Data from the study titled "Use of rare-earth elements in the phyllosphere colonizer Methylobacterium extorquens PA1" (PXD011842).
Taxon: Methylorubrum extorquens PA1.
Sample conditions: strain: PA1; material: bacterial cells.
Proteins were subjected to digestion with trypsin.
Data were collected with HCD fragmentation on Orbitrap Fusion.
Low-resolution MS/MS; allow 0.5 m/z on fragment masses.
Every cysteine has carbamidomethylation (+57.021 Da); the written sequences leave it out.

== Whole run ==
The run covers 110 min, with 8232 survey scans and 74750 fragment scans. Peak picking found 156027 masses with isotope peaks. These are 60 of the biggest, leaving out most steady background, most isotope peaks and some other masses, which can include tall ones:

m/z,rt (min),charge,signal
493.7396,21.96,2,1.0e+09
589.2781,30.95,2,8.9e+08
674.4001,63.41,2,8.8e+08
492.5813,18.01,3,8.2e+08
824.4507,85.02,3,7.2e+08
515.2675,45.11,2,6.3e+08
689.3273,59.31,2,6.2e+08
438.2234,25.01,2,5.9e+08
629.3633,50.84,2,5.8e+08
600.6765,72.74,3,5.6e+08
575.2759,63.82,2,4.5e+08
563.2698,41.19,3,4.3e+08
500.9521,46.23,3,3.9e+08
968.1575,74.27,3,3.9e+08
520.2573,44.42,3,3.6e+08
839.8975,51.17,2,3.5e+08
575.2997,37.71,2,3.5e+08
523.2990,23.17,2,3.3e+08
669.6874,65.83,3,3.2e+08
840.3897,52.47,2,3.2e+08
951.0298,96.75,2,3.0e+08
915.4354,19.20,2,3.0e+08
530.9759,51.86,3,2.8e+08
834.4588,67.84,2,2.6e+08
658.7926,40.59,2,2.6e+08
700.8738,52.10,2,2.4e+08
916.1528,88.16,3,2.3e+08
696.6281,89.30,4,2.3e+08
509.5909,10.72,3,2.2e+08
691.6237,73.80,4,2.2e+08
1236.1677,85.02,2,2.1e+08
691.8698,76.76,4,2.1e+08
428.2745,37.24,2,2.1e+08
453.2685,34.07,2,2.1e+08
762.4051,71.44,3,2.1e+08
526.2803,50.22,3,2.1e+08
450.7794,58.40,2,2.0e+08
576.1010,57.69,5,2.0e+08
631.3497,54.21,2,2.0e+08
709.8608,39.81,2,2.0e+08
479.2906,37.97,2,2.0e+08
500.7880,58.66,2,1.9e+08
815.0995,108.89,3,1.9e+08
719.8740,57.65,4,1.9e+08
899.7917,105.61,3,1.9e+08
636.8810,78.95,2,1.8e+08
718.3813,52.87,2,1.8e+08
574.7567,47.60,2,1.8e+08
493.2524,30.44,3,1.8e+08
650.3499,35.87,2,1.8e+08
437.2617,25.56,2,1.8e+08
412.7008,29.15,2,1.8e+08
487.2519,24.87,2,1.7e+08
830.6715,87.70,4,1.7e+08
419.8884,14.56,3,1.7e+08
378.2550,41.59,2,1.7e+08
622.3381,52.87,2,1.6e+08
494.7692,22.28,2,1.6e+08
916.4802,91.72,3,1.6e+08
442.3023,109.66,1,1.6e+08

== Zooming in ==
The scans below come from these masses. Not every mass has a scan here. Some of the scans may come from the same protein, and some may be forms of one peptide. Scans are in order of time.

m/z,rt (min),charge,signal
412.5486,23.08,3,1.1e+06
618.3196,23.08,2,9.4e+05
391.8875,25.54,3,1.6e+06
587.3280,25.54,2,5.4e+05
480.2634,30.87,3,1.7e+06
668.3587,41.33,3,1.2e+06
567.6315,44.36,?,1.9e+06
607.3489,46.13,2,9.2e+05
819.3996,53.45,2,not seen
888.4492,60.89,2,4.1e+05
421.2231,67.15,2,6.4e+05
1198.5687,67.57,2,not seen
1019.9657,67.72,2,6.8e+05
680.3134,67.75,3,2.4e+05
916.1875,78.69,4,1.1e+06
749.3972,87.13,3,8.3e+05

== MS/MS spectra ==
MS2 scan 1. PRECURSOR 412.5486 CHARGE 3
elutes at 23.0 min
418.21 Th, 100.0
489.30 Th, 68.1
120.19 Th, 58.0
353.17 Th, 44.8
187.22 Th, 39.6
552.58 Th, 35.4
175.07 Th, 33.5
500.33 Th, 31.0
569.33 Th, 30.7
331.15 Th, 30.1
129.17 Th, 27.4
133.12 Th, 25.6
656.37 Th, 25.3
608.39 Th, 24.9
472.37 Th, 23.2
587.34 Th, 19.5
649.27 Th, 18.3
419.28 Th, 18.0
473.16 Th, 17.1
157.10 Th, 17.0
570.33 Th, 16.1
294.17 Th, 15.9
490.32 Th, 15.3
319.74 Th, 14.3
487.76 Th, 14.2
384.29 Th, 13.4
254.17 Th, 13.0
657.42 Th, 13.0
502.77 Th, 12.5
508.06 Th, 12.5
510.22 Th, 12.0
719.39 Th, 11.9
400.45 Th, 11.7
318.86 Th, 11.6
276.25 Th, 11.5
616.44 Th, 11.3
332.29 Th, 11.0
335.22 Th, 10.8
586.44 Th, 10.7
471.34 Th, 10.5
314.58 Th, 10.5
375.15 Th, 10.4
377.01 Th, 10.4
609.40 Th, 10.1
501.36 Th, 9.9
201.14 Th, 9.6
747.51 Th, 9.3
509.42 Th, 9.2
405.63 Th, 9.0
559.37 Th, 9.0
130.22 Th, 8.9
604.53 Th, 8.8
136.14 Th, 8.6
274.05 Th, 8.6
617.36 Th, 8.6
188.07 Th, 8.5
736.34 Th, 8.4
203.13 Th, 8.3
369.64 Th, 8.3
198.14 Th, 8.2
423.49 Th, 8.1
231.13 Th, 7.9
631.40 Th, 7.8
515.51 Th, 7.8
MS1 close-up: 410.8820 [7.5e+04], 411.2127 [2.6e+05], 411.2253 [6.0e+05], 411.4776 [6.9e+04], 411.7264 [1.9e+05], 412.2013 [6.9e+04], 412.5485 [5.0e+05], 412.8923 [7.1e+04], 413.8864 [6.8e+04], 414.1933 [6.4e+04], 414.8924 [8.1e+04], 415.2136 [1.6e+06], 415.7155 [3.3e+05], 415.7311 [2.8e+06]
What each peak is:
175.07 → y1
331.15 → y3
418.21 → y4
489.30 → y5
649.27 → y6
736.34 → y7
254.17 → b2
353.17 → b3
500.33 → b4
587.34 → b5
294.17 → b5++
157.10 → y1-H2O
631.40 → y6-H2O
335.22 → b3-H2O
569.33 → b5-H2O
120.19 → F immonium
419.28 → y4 M+1
490.32 → y5 M+1
501.36 → b4 M+1
First choice: RPVFSCASGVR
Confidence: secure, 99%

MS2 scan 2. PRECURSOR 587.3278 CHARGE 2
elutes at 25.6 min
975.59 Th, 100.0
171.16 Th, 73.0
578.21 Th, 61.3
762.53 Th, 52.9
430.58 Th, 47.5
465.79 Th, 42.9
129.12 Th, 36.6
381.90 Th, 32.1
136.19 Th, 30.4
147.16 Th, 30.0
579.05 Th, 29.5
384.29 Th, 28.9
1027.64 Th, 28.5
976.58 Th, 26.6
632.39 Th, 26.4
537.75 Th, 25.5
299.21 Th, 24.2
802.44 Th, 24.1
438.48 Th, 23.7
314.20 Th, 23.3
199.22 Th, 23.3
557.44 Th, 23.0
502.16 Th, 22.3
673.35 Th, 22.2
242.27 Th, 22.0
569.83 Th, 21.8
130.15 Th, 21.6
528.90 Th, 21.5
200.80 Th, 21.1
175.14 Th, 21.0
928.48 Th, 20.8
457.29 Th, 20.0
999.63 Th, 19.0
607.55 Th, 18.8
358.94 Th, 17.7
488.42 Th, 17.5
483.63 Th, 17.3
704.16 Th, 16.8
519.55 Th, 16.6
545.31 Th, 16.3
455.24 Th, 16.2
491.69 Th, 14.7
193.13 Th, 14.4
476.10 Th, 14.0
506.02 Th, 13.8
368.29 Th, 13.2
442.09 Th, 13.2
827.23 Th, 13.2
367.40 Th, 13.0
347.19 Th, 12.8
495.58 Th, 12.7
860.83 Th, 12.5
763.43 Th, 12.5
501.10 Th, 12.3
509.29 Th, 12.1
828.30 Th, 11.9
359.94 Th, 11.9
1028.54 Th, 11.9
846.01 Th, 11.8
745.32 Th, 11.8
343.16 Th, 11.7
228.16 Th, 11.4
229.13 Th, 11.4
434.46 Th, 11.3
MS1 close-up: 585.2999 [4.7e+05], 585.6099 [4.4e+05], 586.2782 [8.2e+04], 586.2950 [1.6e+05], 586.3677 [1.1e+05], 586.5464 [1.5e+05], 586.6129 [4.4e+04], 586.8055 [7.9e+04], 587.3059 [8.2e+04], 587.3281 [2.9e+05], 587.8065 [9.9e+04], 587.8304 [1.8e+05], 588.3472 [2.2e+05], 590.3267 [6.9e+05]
What each peak is:
147.16 → y1
347.19 → y3
632.39 → y5
430.58 → y7++
975.59 → y8
488.42 → y8++
199.22 → b2
314.20 → b3
928.48 → b8
1027.64 → b9
129.12 → y1-H2O
171.16 → a2
999.63 → a9
578.21 → parent-H2O++
976.58 → y8 M+1
1028.54 → b9 M+1
First choice: VVDLDRETVK
Confidence: secure, 99%

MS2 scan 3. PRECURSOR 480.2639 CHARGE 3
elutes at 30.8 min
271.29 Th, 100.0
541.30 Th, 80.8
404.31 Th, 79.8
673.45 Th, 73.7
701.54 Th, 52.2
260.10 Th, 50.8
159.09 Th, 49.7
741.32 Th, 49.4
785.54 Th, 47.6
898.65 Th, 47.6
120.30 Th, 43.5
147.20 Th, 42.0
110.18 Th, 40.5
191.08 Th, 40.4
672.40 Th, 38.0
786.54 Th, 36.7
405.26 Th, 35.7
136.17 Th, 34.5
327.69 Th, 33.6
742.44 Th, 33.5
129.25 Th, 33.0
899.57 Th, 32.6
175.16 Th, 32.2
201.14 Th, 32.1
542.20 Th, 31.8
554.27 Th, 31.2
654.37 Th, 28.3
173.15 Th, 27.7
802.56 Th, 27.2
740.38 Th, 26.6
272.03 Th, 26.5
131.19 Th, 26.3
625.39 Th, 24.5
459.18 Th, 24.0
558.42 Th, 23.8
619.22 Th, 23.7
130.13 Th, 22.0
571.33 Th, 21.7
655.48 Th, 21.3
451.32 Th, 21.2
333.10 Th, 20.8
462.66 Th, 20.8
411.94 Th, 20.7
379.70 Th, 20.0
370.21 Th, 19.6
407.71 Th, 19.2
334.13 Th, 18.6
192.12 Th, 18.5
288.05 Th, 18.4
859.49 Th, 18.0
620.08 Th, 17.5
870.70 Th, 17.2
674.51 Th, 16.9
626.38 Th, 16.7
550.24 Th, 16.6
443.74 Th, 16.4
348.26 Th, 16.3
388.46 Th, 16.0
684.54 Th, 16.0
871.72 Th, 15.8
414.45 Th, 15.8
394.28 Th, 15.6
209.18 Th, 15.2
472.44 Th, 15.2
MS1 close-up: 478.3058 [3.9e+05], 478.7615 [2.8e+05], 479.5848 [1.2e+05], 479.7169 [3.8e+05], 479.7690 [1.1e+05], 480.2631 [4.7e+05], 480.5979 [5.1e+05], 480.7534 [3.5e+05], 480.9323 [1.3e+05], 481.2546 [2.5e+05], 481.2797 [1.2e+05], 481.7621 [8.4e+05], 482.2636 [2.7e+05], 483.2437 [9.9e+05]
What each peak is:
175.16 → y1
404.31 → y4
541.30 → y5
271.29 → y5++
684.54 → y12++
571.33 → b5
672.40 → b6
785.54 → b7
898.65 → b8
327.69 → y6++ or b6-H2O++
554.27 → b10++ or b5-NH3
654.37 → y6 or b6-H2O
110.18 → H immonium
542.20 → y5 M+1
899.57 → b8 M+1
First choice: ALRDDTILHATGR
Confidence: secure, 99%

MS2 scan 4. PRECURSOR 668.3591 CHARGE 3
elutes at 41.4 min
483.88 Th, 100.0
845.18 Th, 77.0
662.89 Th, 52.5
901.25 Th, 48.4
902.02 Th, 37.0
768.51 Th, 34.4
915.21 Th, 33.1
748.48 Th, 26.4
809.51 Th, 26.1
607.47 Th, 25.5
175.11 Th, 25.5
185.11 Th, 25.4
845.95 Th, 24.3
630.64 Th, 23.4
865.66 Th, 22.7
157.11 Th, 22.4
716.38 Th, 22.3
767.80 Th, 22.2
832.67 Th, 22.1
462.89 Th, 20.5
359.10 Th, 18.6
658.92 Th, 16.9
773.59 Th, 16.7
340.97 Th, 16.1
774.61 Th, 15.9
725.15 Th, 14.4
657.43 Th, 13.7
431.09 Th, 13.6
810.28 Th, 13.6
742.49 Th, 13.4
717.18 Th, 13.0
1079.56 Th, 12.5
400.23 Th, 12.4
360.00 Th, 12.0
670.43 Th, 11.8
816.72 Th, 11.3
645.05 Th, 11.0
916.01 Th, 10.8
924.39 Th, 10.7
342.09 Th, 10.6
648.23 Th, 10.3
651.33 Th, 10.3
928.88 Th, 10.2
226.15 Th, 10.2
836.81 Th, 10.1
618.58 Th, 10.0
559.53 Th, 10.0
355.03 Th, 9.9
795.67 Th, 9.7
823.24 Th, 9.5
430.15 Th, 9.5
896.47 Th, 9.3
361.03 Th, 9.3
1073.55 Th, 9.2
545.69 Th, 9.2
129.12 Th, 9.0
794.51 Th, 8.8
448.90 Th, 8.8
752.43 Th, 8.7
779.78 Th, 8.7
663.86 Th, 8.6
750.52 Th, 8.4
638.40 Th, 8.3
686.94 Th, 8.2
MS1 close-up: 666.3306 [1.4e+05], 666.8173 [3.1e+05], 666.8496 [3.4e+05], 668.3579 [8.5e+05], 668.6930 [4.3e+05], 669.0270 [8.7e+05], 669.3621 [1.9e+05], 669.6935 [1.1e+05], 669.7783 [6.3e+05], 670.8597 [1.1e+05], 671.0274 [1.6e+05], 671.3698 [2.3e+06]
What each peak is:
175.11 → y1
1079.56 → y10
618.58 → y11++
725.15 → y13++
483.88 → y13+++
185.11 → b2
768.51 → b8
924.39 → b9
462.89 → b9++
836.81 → b16++
865.66 → b17++
915.21 → b18++
400.23 → y4-H2O
901.25 → y17-H2O++
157.11 → a2 or y1-H2O
First choice: ALIAADGRRPVFSCASGVR
Confidence: probable, 90%

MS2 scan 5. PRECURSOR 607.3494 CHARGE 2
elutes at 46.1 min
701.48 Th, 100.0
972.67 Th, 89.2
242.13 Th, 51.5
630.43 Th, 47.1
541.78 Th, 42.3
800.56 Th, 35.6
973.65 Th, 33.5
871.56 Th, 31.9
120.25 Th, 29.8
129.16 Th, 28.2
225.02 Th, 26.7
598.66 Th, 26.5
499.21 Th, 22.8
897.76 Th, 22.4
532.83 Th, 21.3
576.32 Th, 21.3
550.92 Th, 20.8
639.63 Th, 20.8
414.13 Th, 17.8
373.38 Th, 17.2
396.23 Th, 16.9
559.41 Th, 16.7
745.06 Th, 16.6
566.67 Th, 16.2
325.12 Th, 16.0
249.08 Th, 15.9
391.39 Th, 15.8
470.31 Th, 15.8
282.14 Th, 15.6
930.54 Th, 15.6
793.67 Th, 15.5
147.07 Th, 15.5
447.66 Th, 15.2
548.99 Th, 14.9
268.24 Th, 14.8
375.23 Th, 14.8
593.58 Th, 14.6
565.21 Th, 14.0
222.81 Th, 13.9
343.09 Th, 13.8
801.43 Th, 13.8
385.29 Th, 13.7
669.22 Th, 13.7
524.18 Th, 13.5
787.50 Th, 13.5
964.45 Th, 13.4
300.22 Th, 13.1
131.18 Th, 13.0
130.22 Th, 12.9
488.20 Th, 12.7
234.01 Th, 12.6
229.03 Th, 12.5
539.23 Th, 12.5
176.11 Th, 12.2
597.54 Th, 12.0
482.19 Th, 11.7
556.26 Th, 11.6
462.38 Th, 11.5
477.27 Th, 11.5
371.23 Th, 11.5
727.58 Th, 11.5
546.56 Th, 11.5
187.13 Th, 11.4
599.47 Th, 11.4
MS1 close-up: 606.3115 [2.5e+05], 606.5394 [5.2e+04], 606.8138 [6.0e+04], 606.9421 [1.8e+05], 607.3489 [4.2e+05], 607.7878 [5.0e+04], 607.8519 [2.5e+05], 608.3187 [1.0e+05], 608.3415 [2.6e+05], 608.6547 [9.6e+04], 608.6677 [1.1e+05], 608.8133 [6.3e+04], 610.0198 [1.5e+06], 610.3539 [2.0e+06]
What each peak is:
375.23 → y3
559.41 → y5
630.43 → y6
701.48 → y7
800.56 → y8
871.56 → y9
972.67 → y10
550.92 → y11++
242.13 → b2
470.31 → y4-H2O
396.23 → b4-H2O
598.66 → parent-H2O++
801.43 → y8 M+1
973.65 → y10 M+1
First choice: IQTAVAAAIAER
Confidence: secure, 99%

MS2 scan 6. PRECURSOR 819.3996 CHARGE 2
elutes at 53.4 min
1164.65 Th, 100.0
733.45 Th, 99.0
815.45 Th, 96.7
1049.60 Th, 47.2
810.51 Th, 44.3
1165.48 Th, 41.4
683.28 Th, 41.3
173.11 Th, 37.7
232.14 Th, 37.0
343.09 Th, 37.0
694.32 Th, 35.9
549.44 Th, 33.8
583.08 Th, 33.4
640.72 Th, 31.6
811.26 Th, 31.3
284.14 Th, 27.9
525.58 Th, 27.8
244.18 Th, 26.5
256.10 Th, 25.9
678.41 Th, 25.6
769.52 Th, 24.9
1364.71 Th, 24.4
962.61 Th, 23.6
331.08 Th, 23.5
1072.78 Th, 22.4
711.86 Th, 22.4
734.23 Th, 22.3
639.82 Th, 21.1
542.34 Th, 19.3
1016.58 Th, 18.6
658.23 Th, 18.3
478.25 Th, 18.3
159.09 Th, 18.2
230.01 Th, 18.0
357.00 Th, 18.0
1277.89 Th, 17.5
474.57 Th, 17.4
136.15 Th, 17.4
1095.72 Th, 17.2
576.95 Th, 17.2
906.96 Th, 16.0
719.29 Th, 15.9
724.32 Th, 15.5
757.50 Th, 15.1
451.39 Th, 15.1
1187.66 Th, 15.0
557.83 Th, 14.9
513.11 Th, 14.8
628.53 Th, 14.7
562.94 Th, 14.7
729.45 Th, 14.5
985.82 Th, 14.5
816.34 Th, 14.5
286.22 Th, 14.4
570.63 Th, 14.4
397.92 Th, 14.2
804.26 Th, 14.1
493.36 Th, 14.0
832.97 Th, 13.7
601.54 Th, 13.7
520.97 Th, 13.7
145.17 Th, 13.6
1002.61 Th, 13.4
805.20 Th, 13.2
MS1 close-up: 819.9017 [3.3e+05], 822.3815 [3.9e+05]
What each peak is:
232.14 → y2
478.25 → y4
549.44 → y5
678.41 → y6
815.45 → y7
962.61 → y8
1049.60 → y9
525.58 → y9++
1164.65 → y10
583.08 → y10++
1364.71 → y12
683.28 → y12++
733.45 → y13++
173.11 → b2
256.10 → b3-H2O
145.17 → a2
810.51 → parent-H2O++
811.26 → parent-NH3++
816.34 → y7 M+1
1165.48 → y10 M+1
First choice: TATSIDSFHEAFVGR
Confidence: secure, 99%

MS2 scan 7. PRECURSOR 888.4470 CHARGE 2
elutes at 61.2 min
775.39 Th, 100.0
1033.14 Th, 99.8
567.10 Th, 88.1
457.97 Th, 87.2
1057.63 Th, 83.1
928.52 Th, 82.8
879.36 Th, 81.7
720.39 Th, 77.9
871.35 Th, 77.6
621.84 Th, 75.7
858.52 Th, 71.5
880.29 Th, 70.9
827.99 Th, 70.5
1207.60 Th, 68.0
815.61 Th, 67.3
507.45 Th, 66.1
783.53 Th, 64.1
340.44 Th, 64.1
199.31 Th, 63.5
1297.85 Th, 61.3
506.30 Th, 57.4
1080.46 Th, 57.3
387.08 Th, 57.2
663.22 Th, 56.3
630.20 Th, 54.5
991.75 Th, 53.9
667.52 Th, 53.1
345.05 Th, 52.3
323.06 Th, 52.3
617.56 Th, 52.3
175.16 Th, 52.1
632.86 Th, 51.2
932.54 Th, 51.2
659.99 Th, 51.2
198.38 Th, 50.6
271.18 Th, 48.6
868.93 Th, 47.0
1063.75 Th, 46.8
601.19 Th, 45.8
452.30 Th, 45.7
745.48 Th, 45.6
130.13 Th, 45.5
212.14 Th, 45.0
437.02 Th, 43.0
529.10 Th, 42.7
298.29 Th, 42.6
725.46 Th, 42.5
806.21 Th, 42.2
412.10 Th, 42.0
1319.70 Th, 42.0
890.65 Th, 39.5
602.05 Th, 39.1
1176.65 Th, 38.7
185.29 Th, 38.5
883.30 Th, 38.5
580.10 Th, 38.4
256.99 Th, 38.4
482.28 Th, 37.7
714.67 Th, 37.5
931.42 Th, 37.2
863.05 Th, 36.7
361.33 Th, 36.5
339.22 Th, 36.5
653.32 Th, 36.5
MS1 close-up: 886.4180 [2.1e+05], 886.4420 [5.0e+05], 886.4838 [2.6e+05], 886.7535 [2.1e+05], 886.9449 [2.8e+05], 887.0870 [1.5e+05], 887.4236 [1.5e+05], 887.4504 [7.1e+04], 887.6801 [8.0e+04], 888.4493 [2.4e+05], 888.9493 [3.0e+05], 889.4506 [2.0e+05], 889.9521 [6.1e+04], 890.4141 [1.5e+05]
What each peak is: none made
First choice: unassigned

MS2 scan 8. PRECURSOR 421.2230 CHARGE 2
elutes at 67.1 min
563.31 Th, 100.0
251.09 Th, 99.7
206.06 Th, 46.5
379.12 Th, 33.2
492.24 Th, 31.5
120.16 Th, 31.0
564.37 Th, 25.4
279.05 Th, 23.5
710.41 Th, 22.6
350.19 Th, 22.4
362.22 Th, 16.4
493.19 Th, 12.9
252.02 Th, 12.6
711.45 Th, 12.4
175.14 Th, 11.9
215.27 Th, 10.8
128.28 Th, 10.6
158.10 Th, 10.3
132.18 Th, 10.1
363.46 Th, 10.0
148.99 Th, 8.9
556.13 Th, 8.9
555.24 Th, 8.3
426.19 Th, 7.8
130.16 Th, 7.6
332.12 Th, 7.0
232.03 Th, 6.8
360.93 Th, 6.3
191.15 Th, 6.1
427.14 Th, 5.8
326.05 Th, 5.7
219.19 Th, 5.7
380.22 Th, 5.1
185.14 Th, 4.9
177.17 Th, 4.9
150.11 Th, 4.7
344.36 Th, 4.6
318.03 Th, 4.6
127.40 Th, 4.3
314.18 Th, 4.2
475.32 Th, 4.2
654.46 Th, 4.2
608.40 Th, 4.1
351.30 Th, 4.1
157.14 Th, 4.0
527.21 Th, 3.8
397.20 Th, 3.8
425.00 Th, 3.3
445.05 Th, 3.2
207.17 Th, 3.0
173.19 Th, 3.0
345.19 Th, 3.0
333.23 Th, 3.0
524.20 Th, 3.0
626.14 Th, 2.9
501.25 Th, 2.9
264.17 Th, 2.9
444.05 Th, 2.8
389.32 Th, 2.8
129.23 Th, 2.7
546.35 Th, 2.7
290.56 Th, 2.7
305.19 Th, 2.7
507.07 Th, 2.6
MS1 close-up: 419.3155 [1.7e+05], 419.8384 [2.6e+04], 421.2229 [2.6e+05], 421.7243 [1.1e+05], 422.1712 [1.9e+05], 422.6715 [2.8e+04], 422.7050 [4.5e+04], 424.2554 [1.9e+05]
What each peak is:
175.14 → y1
232.03 → y2
379.12 → y3
492.24 → y4
563.31 → y5
710.41 → y6
279.05 → b2
350.19 → b3
157.14 → y1-H2O
158.10 → y1-NH3
362.22 → y3-NH3
332.12 → b3-H2O
251.09 → a2
120.16 → F immonium
351.30 → b3 M+1
380.22 → y3 M+1
493.19 → y4 M+1
564.37 → y5 M+1
711.45 → y6 M+1
First choice: MFAIFGR
Confidence: secure, 99%

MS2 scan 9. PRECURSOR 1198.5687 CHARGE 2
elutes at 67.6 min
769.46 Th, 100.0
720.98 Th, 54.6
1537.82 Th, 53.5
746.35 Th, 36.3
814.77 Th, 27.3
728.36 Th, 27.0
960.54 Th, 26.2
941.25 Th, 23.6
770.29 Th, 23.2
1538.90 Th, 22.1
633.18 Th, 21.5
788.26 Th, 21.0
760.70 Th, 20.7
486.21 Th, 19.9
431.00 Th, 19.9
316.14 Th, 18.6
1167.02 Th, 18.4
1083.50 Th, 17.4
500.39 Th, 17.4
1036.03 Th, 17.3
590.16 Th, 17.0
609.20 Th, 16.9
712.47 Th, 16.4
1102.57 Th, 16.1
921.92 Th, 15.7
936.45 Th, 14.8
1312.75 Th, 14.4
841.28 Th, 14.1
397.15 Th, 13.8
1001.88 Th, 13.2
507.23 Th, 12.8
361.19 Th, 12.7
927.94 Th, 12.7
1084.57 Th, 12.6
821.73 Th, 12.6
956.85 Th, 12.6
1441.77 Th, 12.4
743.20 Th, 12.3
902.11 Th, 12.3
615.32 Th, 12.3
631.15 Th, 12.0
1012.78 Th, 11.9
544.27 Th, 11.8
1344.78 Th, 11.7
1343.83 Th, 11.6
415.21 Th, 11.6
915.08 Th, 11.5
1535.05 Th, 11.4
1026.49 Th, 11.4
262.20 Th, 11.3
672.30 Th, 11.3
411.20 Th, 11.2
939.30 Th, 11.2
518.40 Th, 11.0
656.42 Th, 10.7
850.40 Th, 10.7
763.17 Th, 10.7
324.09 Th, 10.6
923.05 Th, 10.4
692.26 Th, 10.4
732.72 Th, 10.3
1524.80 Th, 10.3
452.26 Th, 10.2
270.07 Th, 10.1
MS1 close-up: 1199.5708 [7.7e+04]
What each peak is:
518.40 → y4
960.54 → y8
1102.57 → y10
1343.83 → y13
720.98 → y14++
1537.82 → y15
769.46 → y15++
728.36 → b7
500.39 → y4-H2O
452.26 → b5-H2O
841.28 → b8-H2O
270.07 → a3
1344.78 → y13 M+1
1538.90 → y15 M+1
First choice: AILDGEEMPPPGSAAPSEEELTR
Confidence: probable, 90%

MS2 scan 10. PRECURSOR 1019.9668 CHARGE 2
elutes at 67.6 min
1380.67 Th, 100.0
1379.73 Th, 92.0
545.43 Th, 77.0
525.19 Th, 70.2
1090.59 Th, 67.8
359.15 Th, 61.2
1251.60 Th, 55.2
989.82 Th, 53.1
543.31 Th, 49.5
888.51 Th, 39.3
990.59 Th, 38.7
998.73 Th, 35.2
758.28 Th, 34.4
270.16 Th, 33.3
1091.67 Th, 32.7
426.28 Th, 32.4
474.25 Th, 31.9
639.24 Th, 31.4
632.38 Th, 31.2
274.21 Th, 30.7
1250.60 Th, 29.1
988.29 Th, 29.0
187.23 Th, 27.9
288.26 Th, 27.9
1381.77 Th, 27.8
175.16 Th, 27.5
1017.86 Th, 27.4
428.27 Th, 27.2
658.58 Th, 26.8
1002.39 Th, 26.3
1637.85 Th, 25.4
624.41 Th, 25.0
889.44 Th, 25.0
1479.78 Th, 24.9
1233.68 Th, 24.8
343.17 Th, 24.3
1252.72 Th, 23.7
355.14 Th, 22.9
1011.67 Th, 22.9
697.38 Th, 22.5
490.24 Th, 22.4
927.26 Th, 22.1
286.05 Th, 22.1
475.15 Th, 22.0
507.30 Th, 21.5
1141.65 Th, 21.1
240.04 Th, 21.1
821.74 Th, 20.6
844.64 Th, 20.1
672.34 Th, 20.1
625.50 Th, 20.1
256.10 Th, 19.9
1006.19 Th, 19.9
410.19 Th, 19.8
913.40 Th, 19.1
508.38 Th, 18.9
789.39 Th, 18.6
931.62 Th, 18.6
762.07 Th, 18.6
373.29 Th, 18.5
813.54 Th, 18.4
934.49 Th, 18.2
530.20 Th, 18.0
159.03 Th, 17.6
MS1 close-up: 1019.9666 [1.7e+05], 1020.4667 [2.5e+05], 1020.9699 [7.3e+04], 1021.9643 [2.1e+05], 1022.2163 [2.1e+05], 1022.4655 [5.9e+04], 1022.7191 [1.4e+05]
What each peak is:
175.16 → y1
359.15 → y3
474.25 → y4
545.43 → y5
658.58 → y6
888.51 → y8
1090.59 → y10
1250.60 → y11
1379.73 → y12
927.26 → y17++
187.23 → b2
789.39 → b8
1233.68 → y11-NH3
543.31 → b6-H2O
632.38 → a7
270.16 → b3-H2O or y2-H2O
288.26 → b3 or y2
889.44 → y8 M+1
1091.67 → y10 M+1
First choice: VSTDGTVECTTDDIADAIR
Confidence: secure, 99%

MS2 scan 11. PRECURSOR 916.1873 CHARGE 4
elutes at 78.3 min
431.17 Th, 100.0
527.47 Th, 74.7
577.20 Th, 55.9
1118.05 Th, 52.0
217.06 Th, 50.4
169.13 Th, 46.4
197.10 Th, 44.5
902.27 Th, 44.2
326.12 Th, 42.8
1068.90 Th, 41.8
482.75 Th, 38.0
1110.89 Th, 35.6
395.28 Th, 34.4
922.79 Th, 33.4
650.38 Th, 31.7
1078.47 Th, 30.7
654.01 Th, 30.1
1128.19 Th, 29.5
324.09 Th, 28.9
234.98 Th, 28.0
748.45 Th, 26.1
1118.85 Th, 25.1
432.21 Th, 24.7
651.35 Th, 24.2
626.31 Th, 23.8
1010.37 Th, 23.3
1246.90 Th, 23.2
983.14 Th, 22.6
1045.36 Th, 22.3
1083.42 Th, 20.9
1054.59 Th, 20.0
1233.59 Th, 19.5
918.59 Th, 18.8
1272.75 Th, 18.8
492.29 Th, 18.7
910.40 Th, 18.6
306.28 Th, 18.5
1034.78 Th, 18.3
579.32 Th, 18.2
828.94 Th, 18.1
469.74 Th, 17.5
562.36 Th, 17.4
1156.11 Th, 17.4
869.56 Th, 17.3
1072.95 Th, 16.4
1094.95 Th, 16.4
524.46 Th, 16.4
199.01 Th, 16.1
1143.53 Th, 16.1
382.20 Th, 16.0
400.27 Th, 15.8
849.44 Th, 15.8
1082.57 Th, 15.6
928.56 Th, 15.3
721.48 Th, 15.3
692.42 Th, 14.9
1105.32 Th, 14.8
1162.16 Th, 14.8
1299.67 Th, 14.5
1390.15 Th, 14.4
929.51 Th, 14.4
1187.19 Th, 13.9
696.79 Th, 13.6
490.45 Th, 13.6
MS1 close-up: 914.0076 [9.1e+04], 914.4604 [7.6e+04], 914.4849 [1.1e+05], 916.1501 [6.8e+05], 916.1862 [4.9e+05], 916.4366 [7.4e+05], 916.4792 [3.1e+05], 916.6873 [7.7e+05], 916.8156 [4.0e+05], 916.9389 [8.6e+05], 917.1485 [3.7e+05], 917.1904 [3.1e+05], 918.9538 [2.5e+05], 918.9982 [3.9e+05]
What each peak is:
234.98 → y2
431.17 → y4
1299.67 → y24++
324.09 → b3
395.28 → b4
579.32 → b6
650.38 → b7
326.12 → b7++
721.48 → b8
849.44 → b9
983.14 → b19++
1082.57 → b22++
1156.11 → b23++
1143.53 → b33+++
169.13 → b2-H2O
306.28 → b3-H2O
432.21 → y4 M+1
First choice: SVHAIAAAQQSGLDVSEHYAGAFKDWYAAGEPVES
Confidence: probable, 90%

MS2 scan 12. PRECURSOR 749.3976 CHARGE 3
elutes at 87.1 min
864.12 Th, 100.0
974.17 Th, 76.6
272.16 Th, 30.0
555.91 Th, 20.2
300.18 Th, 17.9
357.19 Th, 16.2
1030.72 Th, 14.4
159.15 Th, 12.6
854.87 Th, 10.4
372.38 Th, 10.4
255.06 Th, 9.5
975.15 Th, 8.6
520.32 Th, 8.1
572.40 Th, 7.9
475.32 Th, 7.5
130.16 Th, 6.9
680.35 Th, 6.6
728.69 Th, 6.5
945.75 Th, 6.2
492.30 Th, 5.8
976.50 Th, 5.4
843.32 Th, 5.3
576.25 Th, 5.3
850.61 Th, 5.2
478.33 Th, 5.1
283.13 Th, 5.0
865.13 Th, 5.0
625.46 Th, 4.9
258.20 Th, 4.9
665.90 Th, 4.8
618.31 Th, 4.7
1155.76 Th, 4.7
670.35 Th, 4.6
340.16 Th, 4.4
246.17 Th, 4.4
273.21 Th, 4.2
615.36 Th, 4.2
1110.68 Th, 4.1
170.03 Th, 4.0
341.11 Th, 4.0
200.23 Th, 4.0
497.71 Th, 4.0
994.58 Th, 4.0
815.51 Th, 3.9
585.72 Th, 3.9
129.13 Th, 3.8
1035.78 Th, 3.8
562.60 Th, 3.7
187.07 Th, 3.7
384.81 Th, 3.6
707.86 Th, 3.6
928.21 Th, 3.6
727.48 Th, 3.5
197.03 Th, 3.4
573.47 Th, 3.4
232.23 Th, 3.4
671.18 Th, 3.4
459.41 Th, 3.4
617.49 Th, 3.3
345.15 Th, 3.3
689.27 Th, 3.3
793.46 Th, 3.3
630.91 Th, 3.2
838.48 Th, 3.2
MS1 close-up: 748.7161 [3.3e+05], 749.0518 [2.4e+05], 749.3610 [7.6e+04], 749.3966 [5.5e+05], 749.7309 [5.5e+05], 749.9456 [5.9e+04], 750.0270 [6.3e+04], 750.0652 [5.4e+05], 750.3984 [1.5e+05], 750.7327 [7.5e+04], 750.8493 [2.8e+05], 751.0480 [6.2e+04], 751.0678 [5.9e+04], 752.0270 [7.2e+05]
What each peak is:
232.23 → y2
345.15 → y3
572.40 → y5
1110.68 → y10
555.91 → y10++
815.51 → y15++
864.12 → y16++
945.75 → y17++
974.17 → y18++
1030.72 → y19++
300.18 → b2
357.19 → b3
520.32 → b4
617.49 → b5
854.87 → y16-H2O++
272.16 → a2
159.15 → W immonium
573.47 → y5 M+1
First choice: WLGYPSGFLDGRPIDQVIGR
Confidence: secure, 99%

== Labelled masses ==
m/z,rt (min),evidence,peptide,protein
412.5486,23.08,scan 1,RPVFSCASGVR,Sulfurtransferase (A0AAX3WDZ6)
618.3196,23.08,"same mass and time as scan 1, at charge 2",RPVFSCASGVR,Sulfurtransferase (A0AAX3WDZ6)
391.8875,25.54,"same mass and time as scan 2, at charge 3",VVDLDRETVK,Sulfurtransferase (A0AAX3WDZ6)
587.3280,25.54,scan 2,VVDLDRETVK,Sulfurtransferase (A0AAX3WDZ6)
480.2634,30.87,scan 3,ALRDDTILHATGR,Blue-light-activated histidine kinase (A0A1P8QRY5)
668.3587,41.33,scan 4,ALIAADGRRPVFSCASGVR,Sulfurtransferase (A0AAX3WDZ6)
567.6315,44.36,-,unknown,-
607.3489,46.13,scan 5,IQTAVAAAIAER,Blue-light-activated histidine kinase (A0A1P8QRY5)
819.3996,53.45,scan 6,TATSIDSFHEAFVGR,Blue-light-activated histidine kinase (A0A1P8QRY5)
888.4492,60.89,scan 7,unknown,-
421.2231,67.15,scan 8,MFAIFGR,Blue-light-activated histidine kinase (A0A1P8QRY5)
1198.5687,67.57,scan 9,AILDGEEMPPPGSAAPSEEELTR,DUF4194 domain-containing protein (A0AAX3WKV9)
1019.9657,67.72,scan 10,VSTDGTVECTTDDIADAIR,DUF4194 domain-containing protein (A0AAX3WKV9)
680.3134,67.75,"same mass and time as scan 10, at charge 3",VSTDGTVECTTDDIADAIR,DUF4194 domain-containing protein (A0AAX3WKV9)
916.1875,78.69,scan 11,SVHAIAAAQQSGLDVSEHYAGAFKDWYAAGEPVES,Sulfurtransferase (A0AAX3WDZ6)
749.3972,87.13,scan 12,WLGYPSGFLDGRPIDQVIGR,Blue-light-activated histidine kinase (A0A1P8QRY5)

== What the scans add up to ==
- Scans 1, 2, 4 and 11: 4 peptides of Sulfurtransferase (KEC54_25895, A0AAX3WDZ6, Methylorubrum extorquens). These scans cover residues 3-12 and 54-107 of its 107 residues.
- Scans 3, 5, 6, 8 and 12: 5 peptides of Blue-light-activated histidine kinase (TK0001_2423, A0A1P8QRY5, Methylorubrum extorquens). These scans cover residues 50-69, 182-193, 282-288, 320-332 and 407-421 of its 583 residues.
- Scans 9 and 10: 2 peptides of DUF4194 domain-containing protein (KEC54_12225, A0AAX3WKV9, Methylorubrum extorquens). These scans cover residues 7-29 and 123-141 of its 211 residues.